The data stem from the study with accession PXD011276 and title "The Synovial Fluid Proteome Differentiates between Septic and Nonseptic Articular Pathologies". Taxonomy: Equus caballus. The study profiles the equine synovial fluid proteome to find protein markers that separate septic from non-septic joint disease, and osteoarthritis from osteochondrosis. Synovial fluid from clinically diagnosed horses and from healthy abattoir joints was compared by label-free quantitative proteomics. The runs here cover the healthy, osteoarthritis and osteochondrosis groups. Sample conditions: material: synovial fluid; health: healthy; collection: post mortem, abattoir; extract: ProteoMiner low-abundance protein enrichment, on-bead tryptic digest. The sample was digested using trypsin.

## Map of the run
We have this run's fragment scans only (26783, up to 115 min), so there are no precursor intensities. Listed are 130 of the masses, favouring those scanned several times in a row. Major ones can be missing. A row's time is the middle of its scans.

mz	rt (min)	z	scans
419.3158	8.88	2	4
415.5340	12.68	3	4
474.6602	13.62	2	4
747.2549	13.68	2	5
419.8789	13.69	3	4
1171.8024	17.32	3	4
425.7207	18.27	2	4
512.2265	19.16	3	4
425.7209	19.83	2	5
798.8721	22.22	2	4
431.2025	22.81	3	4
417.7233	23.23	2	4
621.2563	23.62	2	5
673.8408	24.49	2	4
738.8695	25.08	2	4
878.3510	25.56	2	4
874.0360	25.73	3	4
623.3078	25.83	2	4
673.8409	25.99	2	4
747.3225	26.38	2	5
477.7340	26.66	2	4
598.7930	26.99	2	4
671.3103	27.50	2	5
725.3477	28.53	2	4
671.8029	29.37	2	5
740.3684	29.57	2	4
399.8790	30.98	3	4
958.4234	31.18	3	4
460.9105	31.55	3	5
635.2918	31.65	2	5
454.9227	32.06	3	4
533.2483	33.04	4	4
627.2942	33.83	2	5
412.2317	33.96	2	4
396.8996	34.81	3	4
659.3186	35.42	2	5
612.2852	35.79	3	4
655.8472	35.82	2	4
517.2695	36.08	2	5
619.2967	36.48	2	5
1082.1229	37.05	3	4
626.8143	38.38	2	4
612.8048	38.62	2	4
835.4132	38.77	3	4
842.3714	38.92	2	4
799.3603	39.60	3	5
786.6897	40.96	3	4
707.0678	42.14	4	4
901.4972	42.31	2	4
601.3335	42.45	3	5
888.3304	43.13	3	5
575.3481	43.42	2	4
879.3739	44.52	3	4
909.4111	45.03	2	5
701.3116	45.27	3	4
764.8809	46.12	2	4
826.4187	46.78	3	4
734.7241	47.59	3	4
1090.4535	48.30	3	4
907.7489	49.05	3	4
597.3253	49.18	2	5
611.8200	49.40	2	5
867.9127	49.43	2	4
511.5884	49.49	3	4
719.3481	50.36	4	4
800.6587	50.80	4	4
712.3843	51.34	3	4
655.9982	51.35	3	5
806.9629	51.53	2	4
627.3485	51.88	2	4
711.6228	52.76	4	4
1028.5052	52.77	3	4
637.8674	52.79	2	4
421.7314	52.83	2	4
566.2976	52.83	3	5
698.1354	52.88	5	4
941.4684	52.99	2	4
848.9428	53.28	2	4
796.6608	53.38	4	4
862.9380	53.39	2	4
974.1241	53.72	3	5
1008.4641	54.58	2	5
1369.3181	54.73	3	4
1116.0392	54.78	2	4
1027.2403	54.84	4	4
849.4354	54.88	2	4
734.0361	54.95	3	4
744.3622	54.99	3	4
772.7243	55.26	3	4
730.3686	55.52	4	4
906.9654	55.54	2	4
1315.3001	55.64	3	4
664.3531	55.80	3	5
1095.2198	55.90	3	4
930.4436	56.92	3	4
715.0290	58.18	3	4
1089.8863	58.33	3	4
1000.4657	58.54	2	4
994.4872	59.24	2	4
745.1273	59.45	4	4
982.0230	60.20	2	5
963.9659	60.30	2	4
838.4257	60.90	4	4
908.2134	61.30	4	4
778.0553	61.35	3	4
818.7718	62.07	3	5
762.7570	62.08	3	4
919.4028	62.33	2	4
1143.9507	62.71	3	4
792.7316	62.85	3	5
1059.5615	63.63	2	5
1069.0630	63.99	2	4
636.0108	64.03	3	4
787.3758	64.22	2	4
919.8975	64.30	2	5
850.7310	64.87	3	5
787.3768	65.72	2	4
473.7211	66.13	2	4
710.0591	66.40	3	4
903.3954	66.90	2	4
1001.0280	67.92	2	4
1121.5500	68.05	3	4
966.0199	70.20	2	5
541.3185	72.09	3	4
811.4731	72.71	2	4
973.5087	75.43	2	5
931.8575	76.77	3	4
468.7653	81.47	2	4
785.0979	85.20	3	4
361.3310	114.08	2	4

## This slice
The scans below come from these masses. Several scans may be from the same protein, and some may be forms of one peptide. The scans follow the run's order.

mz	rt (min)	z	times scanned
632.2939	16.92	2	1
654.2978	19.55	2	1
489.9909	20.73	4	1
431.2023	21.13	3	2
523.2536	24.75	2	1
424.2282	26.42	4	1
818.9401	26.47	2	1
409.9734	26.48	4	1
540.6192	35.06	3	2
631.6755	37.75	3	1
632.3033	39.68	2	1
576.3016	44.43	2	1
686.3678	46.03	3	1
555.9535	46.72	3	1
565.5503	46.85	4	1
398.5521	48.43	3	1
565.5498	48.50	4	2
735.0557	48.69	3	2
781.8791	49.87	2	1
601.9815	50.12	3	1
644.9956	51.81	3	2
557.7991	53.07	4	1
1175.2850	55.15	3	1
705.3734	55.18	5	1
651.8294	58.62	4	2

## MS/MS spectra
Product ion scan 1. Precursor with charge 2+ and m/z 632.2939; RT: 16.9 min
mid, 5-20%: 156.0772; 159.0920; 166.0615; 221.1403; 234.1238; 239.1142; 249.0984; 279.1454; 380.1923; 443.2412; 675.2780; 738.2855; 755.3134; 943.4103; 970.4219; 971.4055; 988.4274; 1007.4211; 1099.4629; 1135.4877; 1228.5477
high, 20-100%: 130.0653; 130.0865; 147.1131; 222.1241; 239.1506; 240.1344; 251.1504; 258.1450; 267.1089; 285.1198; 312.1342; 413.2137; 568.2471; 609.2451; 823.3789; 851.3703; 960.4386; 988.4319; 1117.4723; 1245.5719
Putative IDs: {"QKWQELHEK + a calcium ion in place of two protons (+37.947 Da) (site open)": "90%"}
Source protein: Apolipoprotein A-I (APOA1, A0A9L0RR06)
Peaks accounted for: 147.1131: y1 | 413.2137: y3 | 1007.4211: y7 | 443.2412: b3 | 738.2855: b5 | 851.3703: b6 | 988.4319: b7 | 1117.4723: b8 | 130.0865: y1-NH3 | 258.1450: y2-H2O | 675.2780: y5-H2O | 239.1506: b2-H2O | 240.1344: b2-NH3 | 970.4219: b7-H2O | 971.4055: b7-NH3 | 1099.4629: b8-H2O | 823.3789: a6 | 960.4386: a7 | 239.1142: internal HE-CO | 249.0984: internal HE-H2O | 251.1504: internal LH | 267.1089: internal HE | 380.1923: internal LHE | 159.0920: imm(W)

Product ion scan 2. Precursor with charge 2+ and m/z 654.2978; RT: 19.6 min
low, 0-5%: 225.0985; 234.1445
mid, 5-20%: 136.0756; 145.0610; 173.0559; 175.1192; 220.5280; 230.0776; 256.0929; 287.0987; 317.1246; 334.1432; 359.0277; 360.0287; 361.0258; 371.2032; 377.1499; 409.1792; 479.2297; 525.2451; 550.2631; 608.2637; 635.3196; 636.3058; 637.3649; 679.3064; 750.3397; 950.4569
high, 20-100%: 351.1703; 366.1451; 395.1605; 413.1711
Putative IDs: {"DGGGASLAEYH[+15.9949]SK": "55%"}
Source protein: Apolipoprotein A-I (APOA1, A0A9L0RR06), if the peptide is right
Peaks accounted for: 234.1445: y2 | 550.2631: y4 | 679.3064: y5 | 750.3397: y6 | 950.4569: y8 | 173.0559: b2 | 230.0776: b3 | 287.0987: b4 | 145.0610: a2 | 136.0756: imm(Y)

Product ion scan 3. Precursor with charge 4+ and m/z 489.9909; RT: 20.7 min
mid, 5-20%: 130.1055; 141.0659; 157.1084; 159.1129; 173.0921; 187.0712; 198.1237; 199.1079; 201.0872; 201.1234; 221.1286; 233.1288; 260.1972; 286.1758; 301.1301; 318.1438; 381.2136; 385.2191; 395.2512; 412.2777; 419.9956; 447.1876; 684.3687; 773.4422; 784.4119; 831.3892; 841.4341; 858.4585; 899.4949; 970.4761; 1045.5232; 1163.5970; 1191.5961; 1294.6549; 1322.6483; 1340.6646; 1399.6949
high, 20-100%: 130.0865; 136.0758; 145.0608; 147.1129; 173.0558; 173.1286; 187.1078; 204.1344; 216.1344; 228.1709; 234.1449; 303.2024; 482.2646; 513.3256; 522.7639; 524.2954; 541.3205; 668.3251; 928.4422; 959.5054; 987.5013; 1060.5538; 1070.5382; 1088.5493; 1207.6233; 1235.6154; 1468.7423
Putative IDs: {"DGGGASLAEYHSKASEHLK": "90%"}
Source protein: Apolipoprotein A-I (APOA1, A0A9L0RR06)
Peaks accounted for: 147.1129: y1 | 260.1972: y2 | 684.3687: y6 | 899.4949: y8 | 1399.6949: y12 | 173.0558: b2 | 130.0865: y1-NH3 | 145.0608: a2 | 136.0758: imm(Y)

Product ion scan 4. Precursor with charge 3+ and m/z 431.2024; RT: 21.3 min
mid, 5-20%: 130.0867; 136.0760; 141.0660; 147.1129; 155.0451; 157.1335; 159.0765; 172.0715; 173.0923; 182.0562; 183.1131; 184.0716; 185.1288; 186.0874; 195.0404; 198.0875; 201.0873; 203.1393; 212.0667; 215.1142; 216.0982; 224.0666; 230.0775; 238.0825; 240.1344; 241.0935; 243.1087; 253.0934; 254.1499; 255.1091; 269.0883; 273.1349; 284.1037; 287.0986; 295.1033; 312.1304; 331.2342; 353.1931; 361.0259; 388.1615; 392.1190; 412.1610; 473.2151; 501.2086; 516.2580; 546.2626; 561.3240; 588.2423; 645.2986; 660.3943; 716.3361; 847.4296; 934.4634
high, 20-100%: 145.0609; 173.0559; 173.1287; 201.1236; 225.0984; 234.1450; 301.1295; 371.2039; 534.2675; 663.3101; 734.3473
Against scan 3, the neutral mass is about 665.35 Da lighter. The peaks in common include that scan's b2 and y1. Moved by the same mass: scan 3's y8 to 234.1450 (y2 here), y12 to 734.3473 (y6 here).
Putative IDs: {"DGGGASLAEYHSK": "99%"}
Source protein: Apolipoprotein A-I (APOA1, A0A9L0RR06)
Peaks accounted for: 147.1129: y1 | 234.1450: y2 | 371.2039: y3 | 534.2675: y4 | 663.3101: y5 | 734.3473: y6 | 847.4296: y7 | 934.4634: y8 | 173.0559: b2 | 230.0775: b3 | 287.0986: b4 | 130.0867: y1-NH3 | 353.1931: y3-H2O | 516.2580: y4-H2O | 645.2986: y5-H2O | 716.3361: y6-H2O | 155.0451: b2-H2O | 212.0667: b3-H2O | 269.0883: b4-H2O | 145.0609: a2 | 141.0660: internal AS-H2O | 157.1335: internal LA-CO | 159.0765: internal AS | 172.0715: internal GGG | 173.0923: internal AE-CO | 173.1287: internal SL-CO | 183.1131: internal SL-H2O | 185.1288: internal LA | 186.0874: internal GGA | 198.0875: internal GAS-H2O | 201.0873: internal AE | 201.1236: internal SL | 216.0982: internal GAS | 225.0984: internal HS | 243.1087: internal GGGA | 273.1349: internal YH-CO | 301.1295: internal YH | 388.1615: internal YHS | 501.2086: internal AEYH | 136.0760: imm(Y)

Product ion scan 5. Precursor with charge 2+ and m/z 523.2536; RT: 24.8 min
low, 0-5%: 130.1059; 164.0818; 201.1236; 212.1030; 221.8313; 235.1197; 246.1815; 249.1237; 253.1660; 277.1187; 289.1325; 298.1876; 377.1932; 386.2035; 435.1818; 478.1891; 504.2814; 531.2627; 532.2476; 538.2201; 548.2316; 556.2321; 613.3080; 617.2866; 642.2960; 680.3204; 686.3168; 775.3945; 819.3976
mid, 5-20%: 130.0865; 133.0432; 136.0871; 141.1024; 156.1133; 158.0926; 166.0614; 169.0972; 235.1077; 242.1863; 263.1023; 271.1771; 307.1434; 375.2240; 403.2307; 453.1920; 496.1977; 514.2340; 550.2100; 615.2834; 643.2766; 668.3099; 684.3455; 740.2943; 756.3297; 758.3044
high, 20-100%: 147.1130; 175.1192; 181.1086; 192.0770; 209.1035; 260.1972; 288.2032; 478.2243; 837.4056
Putative IDs: {"AHPALEDLR with an aluminium ion in place of three protons (+23.958 Da) (unlocalised)": "90%"}
Source protein: Apolipoprotein A-I (APOA1, A0A9L0RR06)
Peaks accounted for: 175.1192: y1 | 288.2032: y2 | 403.2307: y3 | 556.2321: y4 | 837.4056: y7 | 209.1035: b2 | 377.1932: b4 | 643.2766: b6 | 758.3044: b7 | 158.0926: y1-NH3 | 271.1771: y2-NH3 | 386.2035: y3-NH3 | 538.2201: y4-H2O | 819.3976: y7-H2O | 740.2943: b7-H2O | 181.1086: a2 | 615.2834: a6 | 141.1024: internal PA-CO | 169.0972: internal PA | 235.1197: internal HP | 435.1818: internal PALE[+23.9581] | 550.2100: internal PALE[+23.9581]D

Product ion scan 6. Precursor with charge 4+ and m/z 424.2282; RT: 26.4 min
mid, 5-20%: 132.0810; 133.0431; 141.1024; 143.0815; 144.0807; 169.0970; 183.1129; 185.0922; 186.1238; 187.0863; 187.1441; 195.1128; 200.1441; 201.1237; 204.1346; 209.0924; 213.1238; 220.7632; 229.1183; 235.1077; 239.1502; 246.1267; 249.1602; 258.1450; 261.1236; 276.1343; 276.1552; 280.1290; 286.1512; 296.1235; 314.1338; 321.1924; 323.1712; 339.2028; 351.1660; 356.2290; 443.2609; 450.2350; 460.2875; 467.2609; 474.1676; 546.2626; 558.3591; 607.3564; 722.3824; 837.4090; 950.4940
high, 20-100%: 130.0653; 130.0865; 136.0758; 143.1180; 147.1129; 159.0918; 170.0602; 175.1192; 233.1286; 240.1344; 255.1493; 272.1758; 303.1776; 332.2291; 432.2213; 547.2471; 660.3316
Putative IDs: {"QKVQPYLDDFQK[+57.0215]K": "70%"}
Source protein: Apolipoprotein A-I (APOA1, A0A9L0RR06), if the peptide is right
Peaks accounted for: 147.1129: y1 | 332.2291: y2 | 460.2875: y3 | 607.3564: y4 | 722.3824: y5 | 837.4090: y6 | 950.4940: y7 | 356.2290: b3 | 130.0865: y1-NH3 | 443.2609: y3-NH3 | 239.1502: b2-H2O | 240.1344: b2-NH3 | 339.2028: b3-NH3 | 467.2609: b4-NH3 | 136.0758: imm(Y)

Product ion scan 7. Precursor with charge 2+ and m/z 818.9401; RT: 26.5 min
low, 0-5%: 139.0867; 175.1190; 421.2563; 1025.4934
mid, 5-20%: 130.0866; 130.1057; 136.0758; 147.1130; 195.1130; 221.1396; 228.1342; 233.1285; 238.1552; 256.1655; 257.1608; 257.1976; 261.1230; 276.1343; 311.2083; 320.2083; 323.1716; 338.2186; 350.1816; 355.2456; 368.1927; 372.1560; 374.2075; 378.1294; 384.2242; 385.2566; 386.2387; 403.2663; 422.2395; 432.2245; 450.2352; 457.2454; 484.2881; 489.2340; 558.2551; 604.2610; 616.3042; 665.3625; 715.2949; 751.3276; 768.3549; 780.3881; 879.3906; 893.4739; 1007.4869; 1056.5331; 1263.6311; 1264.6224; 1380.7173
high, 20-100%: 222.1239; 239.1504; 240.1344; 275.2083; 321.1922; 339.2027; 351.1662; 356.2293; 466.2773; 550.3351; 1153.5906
Putative IDs: {"QKVQPYLDDFQKK": "99%"}
Source protein: Apolipoprotein A-I (APOA1, A0A9L0RR06)
Peaks accounted for: 147.1130: y1 | 275.2083: y2 | 403.2663: y3 | 550.3351: y4 | 665.3625: y5 | 780.3881: y6 | 893.4739: y7 | 1056.5331: y8 | 1153.5906: y9 | 1380.7173: y11 | 257.1608: b2 | 356.2293: b3 | 484.2881: b4 | 130.0866: y1-NH3 | 257.1976: y2-H2O | 385.2566: y3-H2O | 386.2387: y3-NH3 | 1263.6311: y10-H2O | 1264.6224: y10-NH3 | 239.1504: b2-H2O | 240.1344: b2-NH3 | 338.2186: b3-H2O | 339.2027: b3-NH3 | 466.2773: b4-H2O | 228.1342: internal VQ | 233.1285: internal PY-CO | 261.1230: internal PY | 276.1343: internal FQ | 374.2075: internal PYL | 378.1294: internal DDF | 489.2340: internal PYLD | 604.2610: internal PYLDD | 751.3276: internal PYLDDF | 136.0758: imm(Y)

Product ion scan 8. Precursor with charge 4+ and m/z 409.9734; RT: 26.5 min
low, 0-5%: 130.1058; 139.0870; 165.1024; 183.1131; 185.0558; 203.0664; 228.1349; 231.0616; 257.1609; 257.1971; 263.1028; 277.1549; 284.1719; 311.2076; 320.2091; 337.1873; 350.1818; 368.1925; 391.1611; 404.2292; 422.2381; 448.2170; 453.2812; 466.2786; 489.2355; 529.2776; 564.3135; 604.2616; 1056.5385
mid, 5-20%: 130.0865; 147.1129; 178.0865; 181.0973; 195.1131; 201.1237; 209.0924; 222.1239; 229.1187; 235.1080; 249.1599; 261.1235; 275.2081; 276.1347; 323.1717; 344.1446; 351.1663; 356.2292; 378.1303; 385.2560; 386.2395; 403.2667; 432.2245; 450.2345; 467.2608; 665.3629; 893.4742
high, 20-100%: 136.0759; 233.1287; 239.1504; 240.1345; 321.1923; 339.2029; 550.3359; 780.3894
The same neutral mass as scan 7, in a different charge state and at about the same time. The peaks in common include that scan's y1, y2, y3, y4, y5, y6, y7 and y8.
Putative IDs: {"QKVQPYLDDFQKK": "99%"}
Source protein: Apolipoprotein A-I (APOA1, A0A9L0RR06)
Peaks accounted for: 147.1129: y1 | 275.2081: y2 | 403.2667: y3 | 550.3359: y4 | 665.3629: y5 | 780.3894: y6 | 893.4742: y7 | 1056.5385: y8 | 257.1609: b2 | 356.2292: b3 | 130.0865: y1-NH3 | 257.1971: y2-H2O | 385.2560: y3-H2O | 386.2395: y3-NH3 | 239.1504: b2-H2O | 240.1345: b2-NH3 | 339.2029: b3-NH3 | 466.2786: b4-H2O | 467.2608: b4-NH3 | 564.3135: b5-NH3 | 201.1237: internal LD-CO | 203.0664: internal DD-CO | 228.1349: internal VQ | 229.1187: internal LD | 231.0616: internal DD | 233.1287: internal PY-CO | 235.1080: internal DF-CO | 249.1599: internal YL-CO | 261.1235: internal PY | 263.1028: internal DF | 276.1347: internal FQ | 277.1549: internal YL | 344.1446: internal LDD | 378.1303: internal DDF | 391.1611: internal DFQ | 404.2292: internal FQK | 453.2812: internal KVQP | 489.2355: internal PYLD | 604.2616: internal PYLDD | 136.0759: imm(Y)

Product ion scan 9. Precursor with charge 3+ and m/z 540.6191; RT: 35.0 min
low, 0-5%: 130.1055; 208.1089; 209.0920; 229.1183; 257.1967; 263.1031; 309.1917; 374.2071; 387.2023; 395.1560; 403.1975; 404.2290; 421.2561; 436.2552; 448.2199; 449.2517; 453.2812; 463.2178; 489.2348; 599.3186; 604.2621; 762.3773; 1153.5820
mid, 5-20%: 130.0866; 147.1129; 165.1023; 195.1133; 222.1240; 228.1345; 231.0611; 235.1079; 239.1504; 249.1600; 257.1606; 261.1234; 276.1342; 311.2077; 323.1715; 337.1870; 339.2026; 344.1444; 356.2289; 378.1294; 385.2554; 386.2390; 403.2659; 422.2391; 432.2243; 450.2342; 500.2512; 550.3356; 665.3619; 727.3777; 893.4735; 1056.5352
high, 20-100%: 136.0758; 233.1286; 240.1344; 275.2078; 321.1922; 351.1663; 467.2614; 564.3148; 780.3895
Compared with scan 8, this peptide measures about 17.03 Da lighter. Recurring here: that scan's y1, y2, y3, y4, y5, y6, y7 and y8. Shifted by that mass: that scan's b2 to 240.1344, b3 to 339.2026.
Putative IDs: {"[-17.0265]-QKVQPYLDDFQKK": "99%"}
Source protein: Apolipoprotein A-I (APOA1, A0A9L0RR06)
Peaks accounted for: 147.1129: y1 | 275.2078: y2 | 403.2659: y3 | 550.3356: y4 | 665.3619: y5 | 780.3895: y6 | 893.4735: y7 | 1056.5352: y8 | 1153.5820: y9 | 240.1344: b2 | 339.2026: b3 | 467.2614: b4 | 564.3148: b5 | 727.3777: b6 | 130.0866: y1-NH3 | 257.1967: y2-H2O | 385.2554: y3-H2O | 386.2390: y3-NH3 | 762.3773: y6-H2O | 222.1240: b2-H2O | 321.1922: b3-H2O | 449.2517: b4-H2O | 450.2342: b4-NH3 | 311.2077: a3 | 228.1345: internal VQ | 229.1183: internal LD | 231.0611: internal DD | 233.1286: internal PY-CO | 235.1079: internal DF-CO | 257.1606: internal QK | 261.1234: internal PY | 263.1031: internal DF | 276.1342: internal FQ | 344.1444: internal LDD | 356.2289: internal KVQ | 374.2071: internal PYL | 378.1294: internal DDF | 404.2290: internal FQK | 453.2812: internal KVQP | 489.2348: internal PYLD | 604.2621: internal PYLDD | 136.0758: imm(Y)

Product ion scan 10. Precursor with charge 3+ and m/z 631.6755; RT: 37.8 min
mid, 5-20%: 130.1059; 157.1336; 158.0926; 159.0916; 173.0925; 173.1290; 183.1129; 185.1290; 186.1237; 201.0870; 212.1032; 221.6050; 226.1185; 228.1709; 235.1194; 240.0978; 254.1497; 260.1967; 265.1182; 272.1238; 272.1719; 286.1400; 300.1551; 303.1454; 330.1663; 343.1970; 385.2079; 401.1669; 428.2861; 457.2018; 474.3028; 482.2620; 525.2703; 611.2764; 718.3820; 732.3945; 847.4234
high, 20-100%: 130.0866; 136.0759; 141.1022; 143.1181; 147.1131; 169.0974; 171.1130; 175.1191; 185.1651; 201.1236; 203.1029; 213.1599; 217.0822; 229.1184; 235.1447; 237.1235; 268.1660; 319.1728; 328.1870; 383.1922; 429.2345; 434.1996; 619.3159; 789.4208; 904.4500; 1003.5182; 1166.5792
Putative IDs: {"VKDLATVYVDAVK[+57.0215]DSGR": "75%"}
Source protein: Apolipoprotein A-I (APOA1, A0A9L0RR06), if the peptide is right
Peaks accounted for: 175.1191: y1 | 319.1728: y3 | 434.1996: y4 | 619.3159: y5 | 718.3820: y6 | 789.4208: y7 | 904.4500: y8 | 1003.5182: y9 | 1166.5792: y10 | 228.1709: b2 | 343.1970: b3 | 158.0926: y1-NH3 | 286.1400: internal VDA | 300.1551: internal DLA | 385.2079: internal VDAV | 136.0759: imm(Y)

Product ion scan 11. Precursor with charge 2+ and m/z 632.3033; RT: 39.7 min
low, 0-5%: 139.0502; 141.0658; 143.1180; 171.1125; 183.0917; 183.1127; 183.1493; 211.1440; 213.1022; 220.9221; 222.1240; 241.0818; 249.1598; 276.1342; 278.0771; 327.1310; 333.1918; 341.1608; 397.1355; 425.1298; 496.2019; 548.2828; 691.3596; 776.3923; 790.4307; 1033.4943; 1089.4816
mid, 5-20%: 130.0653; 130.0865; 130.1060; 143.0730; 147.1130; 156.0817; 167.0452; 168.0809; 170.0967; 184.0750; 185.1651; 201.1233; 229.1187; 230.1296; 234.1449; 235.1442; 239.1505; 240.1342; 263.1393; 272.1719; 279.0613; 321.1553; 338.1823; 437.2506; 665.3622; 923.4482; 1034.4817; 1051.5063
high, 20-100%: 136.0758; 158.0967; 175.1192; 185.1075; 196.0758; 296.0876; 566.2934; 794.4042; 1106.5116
Putative IDs: {"[+26.0157]-WQEEVEVYR": "90%"}
Source protein: Apolipoprotein A-I (APOA1, A0A9L0RR06)
Peaks accounted for: 175.1192: y1 | 338.1823: y2 | 437.2506: y3 | 566.2934: y4 | 665.3622: y5 | 794.4042: y6 | 923.4482: y7 | 1051.5063: y8 | 213.1022: b1 | 341.1608: b2 | 1089.4816: b8 | 321.1553: y2-NH3 | 548.2828: y4-H2O | 776.3923: y6-H2O | 1033.4943: y8-H2O | 1034.4817: y8-NH3 | 185.1075: a1 | 136.0758: imm(Y)

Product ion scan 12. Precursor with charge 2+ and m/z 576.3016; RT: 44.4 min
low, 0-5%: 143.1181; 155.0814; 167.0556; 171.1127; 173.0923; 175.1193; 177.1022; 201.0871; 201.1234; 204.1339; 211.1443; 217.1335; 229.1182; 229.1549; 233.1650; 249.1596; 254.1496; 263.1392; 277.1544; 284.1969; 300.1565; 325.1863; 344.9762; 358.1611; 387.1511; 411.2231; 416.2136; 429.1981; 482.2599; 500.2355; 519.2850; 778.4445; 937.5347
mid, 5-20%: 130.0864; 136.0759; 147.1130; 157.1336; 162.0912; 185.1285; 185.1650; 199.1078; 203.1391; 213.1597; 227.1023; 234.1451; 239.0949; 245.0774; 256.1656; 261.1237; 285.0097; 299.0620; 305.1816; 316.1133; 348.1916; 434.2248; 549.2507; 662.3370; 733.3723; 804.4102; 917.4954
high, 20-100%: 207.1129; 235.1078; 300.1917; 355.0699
Putative IDs: {"SFLAAIDEASK": "99%"}
Source protein: Apolipoprotein A-I (APOA1, A0A9L0RR06)
Peaks accounted for: 147.1130: y1 | 234.1451: y2 | 305.1816: y3 | 434.2248: y4 | 549.2507: y5 | 662.3370: y6 | 733.3723: y7 | 804.4102: y8 | 917.4954: y9 | 235.1078: b2 | 348.1916: b3 | 130.0864: y1-NH3 | 416.2136: y4-H2O | 207.1129: a2 | 256.1656: internal LAA | 300.1565: internal AID | 316.1133: internal DEA | 358.1611: internal IDE | 429.1981: internal AIDE

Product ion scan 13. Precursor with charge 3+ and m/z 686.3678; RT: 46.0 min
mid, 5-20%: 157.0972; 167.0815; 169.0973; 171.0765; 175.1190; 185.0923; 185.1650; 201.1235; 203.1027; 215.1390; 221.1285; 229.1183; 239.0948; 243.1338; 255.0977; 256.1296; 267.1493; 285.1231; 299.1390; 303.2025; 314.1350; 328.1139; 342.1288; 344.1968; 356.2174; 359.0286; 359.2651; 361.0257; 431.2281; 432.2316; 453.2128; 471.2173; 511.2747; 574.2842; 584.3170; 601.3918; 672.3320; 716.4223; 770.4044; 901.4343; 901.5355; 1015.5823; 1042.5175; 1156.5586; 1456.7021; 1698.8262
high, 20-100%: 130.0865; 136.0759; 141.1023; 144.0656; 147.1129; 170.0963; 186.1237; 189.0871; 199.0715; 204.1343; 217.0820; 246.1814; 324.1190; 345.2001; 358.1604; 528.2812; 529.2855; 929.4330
Putative IDs: {"DTEGLRQELNK[+57.0215]DLELVK": "75%"}
Source protein: Apolipoprotein A-I (APOA1, A0A9L0RR06), if the peptide is right
Peaks accounted for: 147.1129: y1 | 246.1814: y2 | 359.2651: y3 | 601.3918: y5 | 716.4223: y6 | 901.5355: y7 | 1015.5823: y8 | 217.0820: b2 | 672.3320: b6 | 929.4330: b8 | 1042.5175: b9 | 1156.5586: b10 | 1456.7021: b12 | 1698.8262: b14 | 130.0865: y1-NH3 | 199.0715: b2-H2O | 328.1139: b3-H2O | 189.0871: a2 | 901.4343: a8 | 201.1235: internal DL-CO | 215.1390: internal EL-CO | 229.1183: internal DL | 243.1338: internal EL | 356.2174: internal LEL | 358.1604: internal DLE | 528.2812: internal LNK[+57.0215]D

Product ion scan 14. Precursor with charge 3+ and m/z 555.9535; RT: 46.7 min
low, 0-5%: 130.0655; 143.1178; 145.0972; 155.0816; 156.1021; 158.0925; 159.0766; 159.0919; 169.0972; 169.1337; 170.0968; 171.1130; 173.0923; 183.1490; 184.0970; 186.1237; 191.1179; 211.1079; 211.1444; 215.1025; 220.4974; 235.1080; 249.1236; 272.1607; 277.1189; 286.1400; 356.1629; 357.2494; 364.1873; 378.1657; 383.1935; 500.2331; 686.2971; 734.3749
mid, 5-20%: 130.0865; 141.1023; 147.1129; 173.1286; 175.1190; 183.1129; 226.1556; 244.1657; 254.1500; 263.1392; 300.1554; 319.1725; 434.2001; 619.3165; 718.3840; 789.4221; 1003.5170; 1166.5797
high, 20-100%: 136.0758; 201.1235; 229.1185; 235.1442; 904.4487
Putative IDs: {"DLATVYVDAVK[+57.0215]DSGR": "75%"}
Source protein: Apolipoprotein A-I (APOA1, A0A9L0RR06), if the peptide is right
Peaks accounted for: 175.1190: y1 | 319.1725: y3 | 434.2001: y4 | 619.3165: y5 | 718.3840: y6 | 789.4221: y7 | 904.4487: y8 | 1003.5170: y9 | 1166.5797: y10 | 229.1185: b2 | 300.1554: b3 | 158.0925: y1-NH3 | 211.1079: b2-H2O | 383.1935: b4-H2O | 201.1235: a2 | 272.1607: a3 | 143.1178: internal AV-CO | 145.0972: internal AT-CO | 155.0816: internal AT-H2O | 171.1130: internal AV | 173.0923: internal AT | 215.1025: internal VD | 235.1442: internal VY-CO | 263.1392: internal VY | 286.1400: internal VDA | 364.1873: internal TVY | 378.1657: internal YVD | 136.0758: imm(Y)

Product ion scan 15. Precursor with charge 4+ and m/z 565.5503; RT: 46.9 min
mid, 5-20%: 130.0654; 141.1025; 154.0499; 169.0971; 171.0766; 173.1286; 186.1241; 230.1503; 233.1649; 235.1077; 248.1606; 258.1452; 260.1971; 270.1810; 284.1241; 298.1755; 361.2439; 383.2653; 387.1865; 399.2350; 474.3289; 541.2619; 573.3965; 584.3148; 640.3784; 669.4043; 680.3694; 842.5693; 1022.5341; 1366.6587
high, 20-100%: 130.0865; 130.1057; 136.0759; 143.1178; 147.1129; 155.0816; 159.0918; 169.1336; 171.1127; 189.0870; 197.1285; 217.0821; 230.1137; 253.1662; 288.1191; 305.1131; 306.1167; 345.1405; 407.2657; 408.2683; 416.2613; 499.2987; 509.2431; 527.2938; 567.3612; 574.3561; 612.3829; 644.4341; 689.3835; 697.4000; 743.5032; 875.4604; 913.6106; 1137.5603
Putative IDs: {"LREQLGPVTQDFWDK[+57.0215]LEK": "65%"}
Source protein: Apolipoprotein A-I (APOA1, A0A9L0RR06), if the peptide is right
Peaks accounted for: 147.1129: y1 | 574.3561: y4 | 689.3835: y5 | 875.4604: y6 | 1022.5341: y7 | 1137.5603: y8 | 1366.6587: y10 | 399.2350: b3 | 527.2938: b4 | 640.3784: b5 | 697.4000: b6 | 130.0865: y1-NH3 | 258.1452: y2-H2O | 253.1662: b2-NH3 | 680.3694: b6-NH3 | 499.2987: a4 | 612.3829: a5 | 669.4043: a6 | 298.1755: internal PVT | 345.1405: internal TQD | 541.2619: internal PVTQD | 159.0918: imm(W)

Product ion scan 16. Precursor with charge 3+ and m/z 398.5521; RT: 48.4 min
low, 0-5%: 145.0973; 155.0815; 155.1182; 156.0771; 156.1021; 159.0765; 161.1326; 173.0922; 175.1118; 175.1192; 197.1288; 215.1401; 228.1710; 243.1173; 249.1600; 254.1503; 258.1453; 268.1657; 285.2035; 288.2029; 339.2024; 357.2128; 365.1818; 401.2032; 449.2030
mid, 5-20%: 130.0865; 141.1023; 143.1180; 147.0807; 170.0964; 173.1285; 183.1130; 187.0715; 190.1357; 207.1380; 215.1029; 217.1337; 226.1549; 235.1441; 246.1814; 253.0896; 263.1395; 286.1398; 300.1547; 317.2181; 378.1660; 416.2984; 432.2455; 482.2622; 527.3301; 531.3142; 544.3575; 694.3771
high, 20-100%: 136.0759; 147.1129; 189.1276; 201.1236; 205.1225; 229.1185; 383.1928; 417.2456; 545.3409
Putative IDs: {"DLATVYVDAVK": "99%"}
Source protein: Apolipoprotein A-I (APOA1, A0A9L0RR06)
Peaks accounted for: 147.1129: y1 | 246.1814: y2 | 317.2181: y3 | 432.2455: y4 | 531.3142: y5 | 694.3771: y6 | 229.1185: b2 | 300.1547: b3 | 401.2032: b4 | 130.0865: y1-NH3 | 228.1710: y2-H2O | 383.1928: b4-H2O | 482.2622: b5-H2O | 201.1236: a2 | 145.0973: internal AT-CO | 155.0815: internal AT-H2O | 159.0765: internal DA-CO | 173.0922: internal AT | 187.0715: internal DA | 215.1029: internal VD | 235.1441: internal VY-CO | 263.1395: internal VY | 286.1398: internal VDA | 378.1660: internal YVD | 449.2030: internal YVDA | 136.0759: imm(Y)

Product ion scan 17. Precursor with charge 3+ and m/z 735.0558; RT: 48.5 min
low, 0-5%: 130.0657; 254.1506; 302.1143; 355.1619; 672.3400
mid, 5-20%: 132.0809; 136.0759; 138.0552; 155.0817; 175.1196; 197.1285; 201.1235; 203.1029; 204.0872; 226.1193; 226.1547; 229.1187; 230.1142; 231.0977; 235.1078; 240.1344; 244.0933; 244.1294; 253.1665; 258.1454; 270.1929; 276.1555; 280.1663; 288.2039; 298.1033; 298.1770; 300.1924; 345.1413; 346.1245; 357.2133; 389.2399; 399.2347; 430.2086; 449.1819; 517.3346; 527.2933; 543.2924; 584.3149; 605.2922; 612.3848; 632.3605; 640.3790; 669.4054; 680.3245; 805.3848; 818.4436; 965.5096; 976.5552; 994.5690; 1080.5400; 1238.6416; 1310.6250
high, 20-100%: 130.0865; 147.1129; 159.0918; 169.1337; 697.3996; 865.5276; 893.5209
Putative IDs: {"LREQLGPVTQ[+0.9840]DFWDKLEK": "85%", "LREQLGPVTQDFWDKLEK at M+1": "5%"}
A deamidated peptide is hard to tell from a heavier isotope of the unmodified one.
Source protein: Apolipoprotein A-I (APOA1, A0A9L0RR06)
Peaks accounted for, assuming the first: 147.1129: y1 | 276.1555: y2 | 389.2399: y3 | 517.3346: y4 | 632.3605: y5 | 818.4436: y6 | 965.5096: y7 | 1080.5400: y8 | 605.2922: y9^2 | 1310.6250: y10 | 270.1929: b2 | 399.2347: b3 | 527.2933: b4 | 640.3790: b5 | 697.3996: b6 | 893.5209: b8 | 994.5690: b9 | 1238.6416: b11 | 130.0865: y1-NH3 | 258.1454: y2-H2O | 130.0657: y2-NH3^2 | 253.1665: b2-NH3 | 976.5552: b9-H2O | 612.3848: a5 | 669.4054: a6 | 865.5276: a8 | 155.0817: internal GP | 169.1337: internal PV-CO | 197.1285: internal PV | 201.1235: internal VT | 203.1029: internal TQ[+0.9840]-CO | 231.0977: internal TQ[+0.9840] | 244.1294: internal DK | 254.1506: internal GPV | 280.1663: internal PVT-H2O | 298.1770: internal PVT | 302.1143: internal WD | 346.1245: internal TQ[+0.9840]D | 357.2133: internal DKL | 430.2086: internal WDK | 449.1819: internal DFW | 543.2924: internal WDKL | 159.0918: imm(W)

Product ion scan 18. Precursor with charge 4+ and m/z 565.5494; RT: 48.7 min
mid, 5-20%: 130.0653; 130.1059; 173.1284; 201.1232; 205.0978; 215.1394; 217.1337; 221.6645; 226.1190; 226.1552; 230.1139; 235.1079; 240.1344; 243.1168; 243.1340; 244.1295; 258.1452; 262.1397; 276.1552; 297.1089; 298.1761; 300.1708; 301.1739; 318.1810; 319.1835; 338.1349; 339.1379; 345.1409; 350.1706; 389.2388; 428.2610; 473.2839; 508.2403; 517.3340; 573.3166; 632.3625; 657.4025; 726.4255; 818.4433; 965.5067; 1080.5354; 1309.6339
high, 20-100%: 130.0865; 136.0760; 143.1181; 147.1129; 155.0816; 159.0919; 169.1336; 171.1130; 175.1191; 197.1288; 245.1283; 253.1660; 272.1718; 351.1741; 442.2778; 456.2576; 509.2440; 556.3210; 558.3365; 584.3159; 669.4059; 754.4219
Against scan 17, this peptide measures about 56.02 Da heavier. The peaks in common include scan 17's y1, y2, y3, y4, y5, y6, y7 and y8.
Putative IDs: {"[+57.0215]-LREQLGPVTQDFWDKLEK": "85%"}
Source protein: Apolipoprotein A-I (APOA1, A0A9L0RR06)
Peaks accounted for: 147.1129: y1 | 276.1552: y2 | 389.2388: y3 | 517.3340: y4 | 632.3625: y5 | 818.4433: y6 | 965.5067: y7 | 1080.5354: y8 | 1309.6339: y10 | 171.1130: b1 | 456.2576: b3 | 584.3159: b4 | 754.4219: b6 | 130.0865: y1-NH3 | 258.1452: y2-H2O | 143.1181: a1 | 428.2610: a3 | 556.3210: a4 | 726.4255: a6 | 298.1761: internal PVT | 345.1409: internal TQD | 159.0919: imm(W)

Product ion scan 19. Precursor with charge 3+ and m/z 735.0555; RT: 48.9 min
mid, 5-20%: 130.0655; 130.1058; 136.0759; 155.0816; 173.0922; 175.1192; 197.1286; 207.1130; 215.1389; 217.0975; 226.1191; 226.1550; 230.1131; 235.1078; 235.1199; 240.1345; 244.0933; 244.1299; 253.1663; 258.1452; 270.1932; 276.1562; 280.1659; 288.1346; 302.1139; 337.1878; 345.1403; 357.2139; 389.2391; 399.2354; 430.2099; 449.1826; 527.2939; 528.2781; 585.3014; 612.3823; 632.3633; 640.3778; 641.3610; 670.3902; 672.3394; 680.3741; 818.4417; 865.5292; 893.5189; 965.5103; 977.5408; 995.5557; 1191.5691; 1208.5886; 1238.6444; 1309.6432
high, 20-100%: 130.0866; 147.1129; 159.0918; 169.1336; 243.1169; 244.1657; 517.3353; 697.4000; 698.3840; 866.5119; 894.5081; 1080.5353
Same precursor as scan 17 and at about the same time. A modification may sit on another residue here, which would move the fragments between the two sites. Shared peaks include that scan's y1, y2, y3, y4, y5, y6, y7 and y8.
Putative IDs: {"LREQ[+0.9840]LGPVTQDFWDKLEK": "85%", "LREQLGPVTQDFWDKLEK at M+1": "5%"}
A deamidated peptide is hard to tell from a heavier isotope of the unmodified one.
Source protein: Apolipoprotein A-I (APOA1, A0A9L0RR06)
Peaks accounted for, assuming the first: 147.1129: y1 | 276.1562: y2 | 389.2391: y3 | 517.3353: y4 | 632.3633: y5 | 818.4417: y6 | 965.5103: y7 | 1080.5353: y8 | 1208.5886: y9 | 1309.6432: y10 | 270.1932: b2 | 399.2354: b3 | 528.2781: b4 | 641.3610: b5 | 698.3840: b6 | 894.5081: b8 | 995.5557: b9 | 1238.6444: b11 | 130.0866: y1-NH3 | 258.1452: y2-H2O | 130.0655: y2-NH3^2 | 1191.5691: y9-NH3 | 253.1663: b2-NH3 | 680.3741: b6-H2O | 977.5408: b9-H2O | 670.3902: a6 | 866.5119: a8 | 155.0816: internal GP | 169.1336: internal PV-CO | 197.1286: internal PV | 230.1131: internal TQ | 244.0933: internal QD | 244.1299: internal DK | 302.1139: internal WD | 345.1403: internal TQD | 357.2139: internal DKL | 430.2099: internal WDK | 449.1826: internal DFW | 159.0918: imm(W)

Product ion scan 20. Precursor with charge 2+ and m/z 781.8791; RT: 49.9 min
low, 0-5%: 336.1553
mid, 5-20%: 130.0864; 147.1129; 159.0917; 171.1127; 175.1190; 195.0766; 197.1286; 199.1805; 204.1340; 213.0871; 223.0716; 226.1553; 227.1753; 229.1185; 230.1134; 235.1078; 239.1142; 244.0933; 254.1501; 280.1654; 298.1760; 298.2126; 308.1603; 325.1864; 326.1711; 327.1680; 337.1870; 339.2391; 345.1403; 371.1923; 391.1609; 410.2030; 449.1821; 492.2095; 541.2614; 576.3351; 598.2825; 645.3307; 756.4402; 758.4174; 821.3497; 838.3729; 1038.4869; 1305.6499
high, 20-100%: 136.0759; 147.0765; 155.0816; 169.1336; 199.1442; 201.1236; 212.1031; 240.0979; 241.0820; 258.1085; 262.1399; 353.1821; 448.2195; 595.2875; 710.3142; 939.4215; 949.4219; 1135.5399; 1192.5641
Putative IDs: {"EQLGPVTQDFWDK": "99%"}
Source protein: Apolipoprotein A-I (APOA1, A0A9L0RR06)
Peaks accounted for: 147.1129: y1 | 262.1399: y2 | 448.2195: y3 | 595.2875: y4 | 710.3142: y5 | 838.3729: y6 | 939.4215: y7 | 1038.4869: y8 | 1135.5399: y9 | 1192.5641: y10 | 1305.6499: y11 | 258.1085: b2 | 371.1923: b3 | 130.0864: y1-NH3 | 821.3497: y6-NH3 | 240.0979: b2-H2O | 241.0820: b2-NH3 | 353.1821: b3-H2O | 410.2030: b4-H2O | 230.1134: a2 | 155.0816: internal GP | 169.1336: internal PV-CO | 171.1127: internal LG | 197.1286: internal PV | 201.1236: internal VT | 244.0933: internal QD | 254.1501: internal GPV | 280.1654: internal PVT-H2O | 298.1760: internal PVT | 345.1403: internal TQD | 391.1609: internal QDF | 449.1821: internal DFW | 492.2095: internal TQDF | 541.2614: internal PVTQD | 159.0917: imm(W)

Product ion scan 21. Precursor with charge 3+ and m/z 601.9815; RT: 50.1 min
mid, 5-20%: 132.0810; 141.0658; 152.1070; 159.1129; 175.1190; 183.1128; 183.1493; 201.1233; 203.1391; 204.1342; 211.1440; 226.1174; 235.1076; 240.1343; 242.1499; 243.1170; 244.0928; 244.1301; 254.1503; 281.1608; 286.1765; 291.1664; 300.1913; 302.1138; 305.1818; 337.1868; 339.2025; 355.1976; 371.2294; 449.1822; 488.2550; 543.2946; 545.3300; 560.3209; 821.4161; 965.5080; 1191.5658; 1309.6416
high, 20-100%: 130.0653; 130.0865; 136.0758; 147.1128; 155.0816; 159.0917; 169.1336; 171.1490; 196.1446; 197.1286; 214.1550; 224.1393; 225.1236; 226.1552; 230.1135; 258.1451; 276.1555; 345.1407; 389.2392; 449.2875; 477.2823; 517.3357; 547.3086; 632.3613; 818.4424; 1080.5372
Relative to scan 18, this peptide measures about 455.25 Da lighter. Recurring here: scan 18's y2, y3, y4, y5, y6, y7, y8 and y10.
Putative IDs: {"QLGPVTQDFWDKLEK": "99%"}
Source protein: Apolipoprotein A-I (APOA1, A0A9L0RR06)
Peaks accounted for: 147.1128: y1 | 276.1555: y2 | 389.2392: y3 | 517.3357: y4 | 632.3613: y5 | 818.4424: y6 | 965.5080: y7 | 1080.5372: y8 | 1309.6416: y10 | 242.1499: b2 | 130.0865: y1-NH3 | 258.1451: y2-H2O | 371.2294: y3-H2O | 1191.5658: y9-NH3 | 224.1393: b2-H2O | 225.1236: b2-NH3 | 281.1608: b3-H2O | 477.2823: b5-H2O | 821.4161: b8-H2O | 214.1550: a2 | 155.0816: internal GP | 169.1336: internal PV-CO | 183.1128: internal VT-H2O | 197.1286: internal PV | 201.1233: internal VT | 230.1135: internal TQ | 244.0928: internal QD | 244.1301: internal DK | 254.1503: internal GPV | 302.1138: internal WD | 345.1407: internal TQD | 355.1976: internal GPVT | 449.1822: internal DFW | 543.2946: internal WDKL | 159.0917: imm(W)

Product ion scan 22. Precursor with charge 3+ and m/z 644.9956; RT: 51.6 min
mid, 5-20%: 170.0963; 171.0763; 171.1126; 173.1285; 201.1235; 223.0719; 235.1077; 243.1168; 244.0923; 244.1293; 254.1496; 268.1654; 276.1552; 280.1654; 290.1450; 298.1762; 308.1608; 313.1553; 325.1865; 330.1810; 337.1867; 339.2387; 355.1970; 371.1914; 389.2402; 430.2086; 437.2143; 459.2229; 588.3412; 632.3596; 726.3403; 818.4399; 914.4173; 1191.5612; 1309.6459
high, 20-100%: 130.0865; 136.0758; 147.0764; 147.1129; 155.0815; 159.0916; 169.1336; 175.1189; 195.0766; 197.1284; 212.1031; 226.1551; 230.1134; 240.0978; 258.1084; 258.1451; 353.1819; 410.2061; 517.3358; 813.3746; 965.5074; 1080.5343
Compared with scan 21, this peptide measures about 129.04 Da heavier. Shared peaks include that scan's y2, y3, y4, y5, y6, y7, y8 and y10. Shifted by that mass: that scan's b2 to 371.1914 (b3 here).
Putative IDs: {"EQLGPVTQDFWDKLEK": "99%"}
Source protein: Apolipoprotein A-I (APOA1, A0A9L0RR06)
Peaks accounted for: 147.1129: y1 | 276.1552: y2 | 389.2402: y3 | 517.3358: y4 | 632.3596: y5 | 818.4399: y6 | 965.5074: y7 | 1080.5343: y8 | 1309.6459: y10 | 258.1084: b2 | 371.1914: b3 | 130.0865: y1-NH3 | 258.1451: y2-H2O | 1191.5612: y9-NH3 | 240.0978: b2-H2O | 353.1819: b3-H2O | 410.2061: b4-H2O | 230.1134: a2 | 155.0815: internal GP | 169.1336: internal PV-CO | 171.1126: internal LG | 173.1285: internal VT-CO | 197.1284: internal PV | 201.1235: internal VT | 244.0923: internal QD | 244.1293: internal DK | 254.1496: internal GPV | 268.1654: internal LGP | 280.1654: internal PVT-H2O | 298.1762: internal PVT | 355.1970: internal GPVT | 430.2086: internal WDK | 159.0916: imm(W)

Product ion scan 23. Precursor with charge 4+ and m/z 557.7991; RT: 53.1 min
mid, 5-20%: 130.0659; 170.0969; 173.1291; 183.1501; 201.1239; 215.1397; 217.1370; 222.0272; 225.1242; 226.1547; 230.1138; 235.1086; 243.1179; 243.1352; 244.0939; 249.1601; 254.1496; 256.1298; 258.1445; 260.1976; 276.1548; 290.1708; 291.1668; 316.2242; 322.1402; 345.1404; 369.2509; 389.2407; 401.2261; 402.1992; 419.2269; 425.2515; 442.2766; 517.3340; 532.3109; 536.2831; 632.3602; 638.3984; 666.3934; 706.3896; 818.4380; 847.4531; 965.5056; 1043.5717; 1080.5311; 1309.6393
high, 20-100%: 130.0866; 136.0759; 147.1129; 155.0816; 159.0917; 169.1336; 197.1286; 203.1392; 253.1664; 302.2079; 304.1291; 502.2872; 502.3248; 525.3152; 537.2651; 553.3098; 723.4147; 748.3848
Compared with scan 18, the neutral mass is about 31.00 Da lighter. Shared peaks include that scan's y2, y3, y4, y5, y6, y7, y8 and y10. Shifted by that mass: scan 18's b3 to 425.2515, b4 to 553.3098, b6 to 723.4147.
Putative IDs: {"[+26.0157]-LREQLGPVTQDFWDKLEK": "85%"}
Source protein: Apolipoprotein A-I (APOA1, A0A9L0RR06)
Peaks accounted for: 147.1129: y1 | 276.1548: y2 | 389.2407: y3 | 517.3340: y4 | 632.3602: y5 | 818.4380: y6 | 965.5056: y7 | 1080.5311: y8 | 1309.6393: y10 | 425.2515: b3 | 553.3098: b4 | 666.3934: b5 | 723.4147: b6 | 130.0866: y1-NH3 | 258.1445: y2-H2O | 130.0659: y2-NH3^2 | 536.2831: b4-NH3 | 706.3896: b6-NH3 | 502.2872: b9-NH3^2 | 525.3152: a4 | 638.3984: a5 | 254.1496: internal GPV | 345.1404: internal TQD | 159.0917: imm(W)

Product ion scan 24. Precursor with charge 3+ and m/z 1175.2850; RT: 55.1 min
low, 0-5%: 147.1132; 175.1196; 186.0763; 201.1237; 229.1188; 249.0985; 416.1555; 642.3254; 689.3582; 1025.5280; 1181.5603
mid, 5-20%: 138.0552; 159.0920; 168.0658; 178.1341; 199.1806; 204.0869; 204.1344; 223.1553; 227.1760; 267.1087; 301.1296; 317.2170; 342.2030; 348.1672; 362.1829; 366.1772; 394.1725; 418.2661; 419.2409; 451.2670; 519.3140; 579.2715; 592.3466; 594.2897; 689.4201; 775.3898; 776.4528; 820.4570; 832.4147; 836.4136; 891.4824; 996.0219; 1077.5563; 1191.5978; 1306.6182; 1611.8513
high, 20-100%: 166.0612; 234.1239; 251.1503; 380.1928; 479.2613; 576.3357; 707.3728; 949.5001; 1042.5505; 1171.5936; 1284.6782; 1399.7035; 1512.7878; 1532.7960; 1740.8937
Putative IDs: {"EYVAQFEASALGKQLN[+0.9840]LKLLDNWDSLGTTLGK": "45%", "EYVAQFEASALGKQLNLKLLDNWDSLGTTLGK at M+1": "20%", "EYVAQFEASALGKQ[+0.9840]LNLKLLDNWDSLGTTLGK": "10%", "EYVAQ[+0.9840]FEASALGKQLNLKLLDNWDSLGTTLGK": "10%"}
A deamidated peptide is hard to tell from a heavier isotope of the unmodified one.
Source protein: Apolipoprotein A-I (APOA1, A0A9L0RR06)
Peaks accounted for, assuming the first: 147.1132: y1 | 204.1344: y2 | 317.2170: y3 | 418.2661: y4 | 519.3140: y5 | 576.3357: y6 | 689.4201: y7 | 776.4528: y8 | 891.4824: y9 | 1077.5563: y10 | 1191.5978: y11 | 1306.6182: y12 | 1532.7960: y14 | 201.1237: y4-NH3^2 | 342.2030: internal LN[+0.9840]L | 416.1555: internal DNW | 159.0920: imm(W)

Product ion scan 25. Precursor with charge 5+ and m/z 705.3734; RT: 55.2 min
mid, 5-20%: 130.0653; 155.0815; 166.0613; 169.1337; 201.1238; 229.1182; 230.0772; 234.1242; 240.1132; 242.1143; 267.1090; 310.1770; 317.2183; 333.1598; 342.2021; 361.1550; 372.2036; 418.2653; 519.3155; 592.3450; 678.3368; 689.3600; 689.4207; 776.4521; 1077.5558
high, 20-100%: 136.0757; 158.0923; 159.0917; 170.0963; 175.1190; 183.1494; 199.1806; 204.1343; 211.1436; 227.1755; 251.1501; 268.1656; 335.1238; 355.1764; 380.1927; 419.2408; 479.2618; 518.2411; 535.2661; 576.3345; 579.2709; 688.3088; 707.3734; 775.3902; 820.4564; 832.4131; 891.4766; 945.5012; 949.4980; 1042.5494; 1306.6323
Putative IDs: {"EYVAQFEASALGKQLNLKLLDNWDSLGTTLGK": "90%"}
Source protein: Apolipoprotein A-I (APOA1, A0A9L0RR06)
Peaks accounted for: 204.1343: y2 | 317.2183: y3 | 418.2653: y4 | 519.3155: y5 | 576.3345: y6 | 689.4207: y7 | 776.4521: y8 | 891.4766: y9 | 1077.5558: y10 | 1306.6323: y12 | 201.1238: y4-NH3^2 | 342.2021: internal LLD | 136.0757: imm(Y) | 159.0917: imm(W)

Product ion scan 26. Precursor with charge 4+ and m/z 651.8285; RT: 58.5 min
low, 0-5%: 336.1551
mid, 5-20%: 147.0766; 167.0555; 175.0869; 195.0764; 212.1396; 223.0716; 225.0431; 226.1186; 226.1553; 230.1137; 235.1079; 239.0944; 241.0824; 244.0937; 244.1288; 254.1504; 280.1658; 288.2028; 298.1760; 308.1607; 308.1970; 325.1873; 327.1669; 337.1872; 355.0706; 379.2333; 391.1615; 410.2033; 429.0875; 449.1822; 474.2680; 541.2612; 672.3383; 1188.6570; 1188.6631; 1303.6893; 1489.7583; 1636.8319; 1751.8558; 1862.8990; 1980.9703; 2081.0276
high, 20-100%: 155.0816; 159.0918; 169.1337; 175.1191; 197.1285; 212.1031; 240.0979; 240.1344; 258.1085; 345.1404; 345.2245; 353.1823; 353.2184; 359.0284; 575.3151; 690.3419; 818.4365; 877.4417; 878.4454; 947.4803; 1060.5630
Relative to scan 22, this peptide measures about 671.32 Da heavier. Shared peaks include scan 22's b2. Moved by the same mass: scan 22's y1 to 818.4365 (y7 here), y2 to 947.4803 (y8 here), y3 to 1060.5630 (y9 here), y4 to 1188.6570 (y10 here), y5 to 1303.6893 (y11 here).
Putative IDs: {"EQLGPVTQDFWDKLEKDTEGLR": "99%"}
Source protein: Apolipoprotein A-I (APOA1, A0A9L0RR06)
Peaks accounted for: 175.1191: y1 | 288.2028: y2 | 345.2245: y3 | 474.2680: y4 | 575.3151: y5 | 690.3419: y6 | 818.4365: y7 | 947.4803: y8 | 1060.5630: y9 | 1188.6570: y10 | 1303.6893: y11 | 1489.7583: y12 | 1636.8319: y13 | 1751.8558: y14 | 1980.9703: y16 | 258.1085: b2 | 1862.8990: y15-NH3 | 240.0979: b2-H2O | 241.0824: b2-NH3 | 353.1823: b3-H2O | 410.2033: b4-H2O | 230.1137: a2 | 155.0816: internal GP | 169.1337: internal PV-CO | 197.1285: internal PV | 244.0937: internal QD | 244.1288: internal DK | 254.1504: internal GPV | 280.1658: internal PVT-H2O | 298.1760: internal PVT | 345.1404: internal TQD | 391.1615: internal QDF | 449.1822: internal DFW | 541.2612: internal PVTQD | 159.0918: imm(W)

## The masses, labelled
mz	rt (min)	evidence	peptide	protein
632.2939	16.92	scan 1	QKWQELHEK + a calcium ion in place of two protons (+37.947 Da) (site open)	APOA1
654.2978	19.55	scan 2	DGGGASLAEYH[+15.9949]SK (uncertain)	APOA1, if the peptide is right
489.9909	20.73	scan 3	DGGGASLAEYHSKASEHLK	APOA1
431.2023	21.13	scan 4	DGGGASLAEYHSK	APOA1
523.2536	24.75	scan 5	AHPALEDLR with an aluminium ion in place of three protons (+23.958 Da) (unlocalised)	APOA1
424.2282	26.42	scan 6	QKVQPYLDDFQK[+57.0215]K (uncertain)	APOA1, if the peptide is right
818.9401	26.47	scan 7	QKVQPYLDDFQKK	APOA1
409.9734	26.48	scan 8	QKVQPYLDDFQKK	APOA1
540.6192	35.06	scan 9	[-17.0265]-QKVQPYLDDFQKK	APOA1
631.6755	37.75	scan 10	VKDLATVYVDAVK[+57.0215]DSGR (uncertain)	APOA1, if the peptide is right
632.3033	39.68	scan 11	[+26.0157]-WQEEVEVYR	APOA1
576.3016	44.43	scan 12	SFLAAIDEASK	APOA1
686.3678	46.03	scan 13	DTEGLRQELNK[+57.0215]DLELVK (uncertain)	APOA1, if the peptide is right
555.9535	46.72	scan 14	DLATVYVDAVK[+57.0215]DSGR (uncertain)	APOA1, if the peptide is right
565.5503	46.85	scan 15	LREQLGPVTQDFWDK[+57.0215]LEK (uncertain)	APOA1, if the peptide is right
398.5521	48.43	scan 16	DLATVYVDAVK	APOA1
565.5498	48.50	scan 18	[+57.0215]-LREQLGPVTQDFWDKLEK	APOA1
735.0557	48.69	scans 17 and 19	LREQ[+0.9840]LGPVTQDFWDKLEK	APOA1
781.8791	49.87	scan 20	EQLGPVTQDFWDK	APOA1
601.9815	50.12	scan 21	QLGPVTQDFWDKLEK	APOA1
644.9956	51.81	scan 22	EQLGPVTQDFWDKLEK	APOA1
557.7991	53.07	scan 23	[+26.0157]-LREQLGPVTQDFWDKLEK	APOA1
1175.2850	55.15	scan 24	EYVAQFEASALGKQLN[+0.9840]LKLLDNWDSLGTTLGK (uncertain)	APOA1
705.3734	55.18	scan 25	EYVAQFEASALGKQLNLKLLDNWDSLGTTLGK	APOA1
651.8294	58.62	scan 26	EQLGPVTQDFWDKLEKDTEGLR	APOA1

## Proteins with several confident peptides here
- Scans 1, 3, 4, 5, 7, 8, 9, 11, 12, 16, 17, 18, 19, 20, 21, 22, 23, 24, 25 and 26: 14 peptides of Apolipoprotein A-I (APOA1, A0A9L0RR06). These scans cover residues 36-46, 51-106, 118-148, 191-209, 215-223 and 236-246 of its 251 residues. Scans 2, 6, 10, 13, 14 and 15 may belong here too.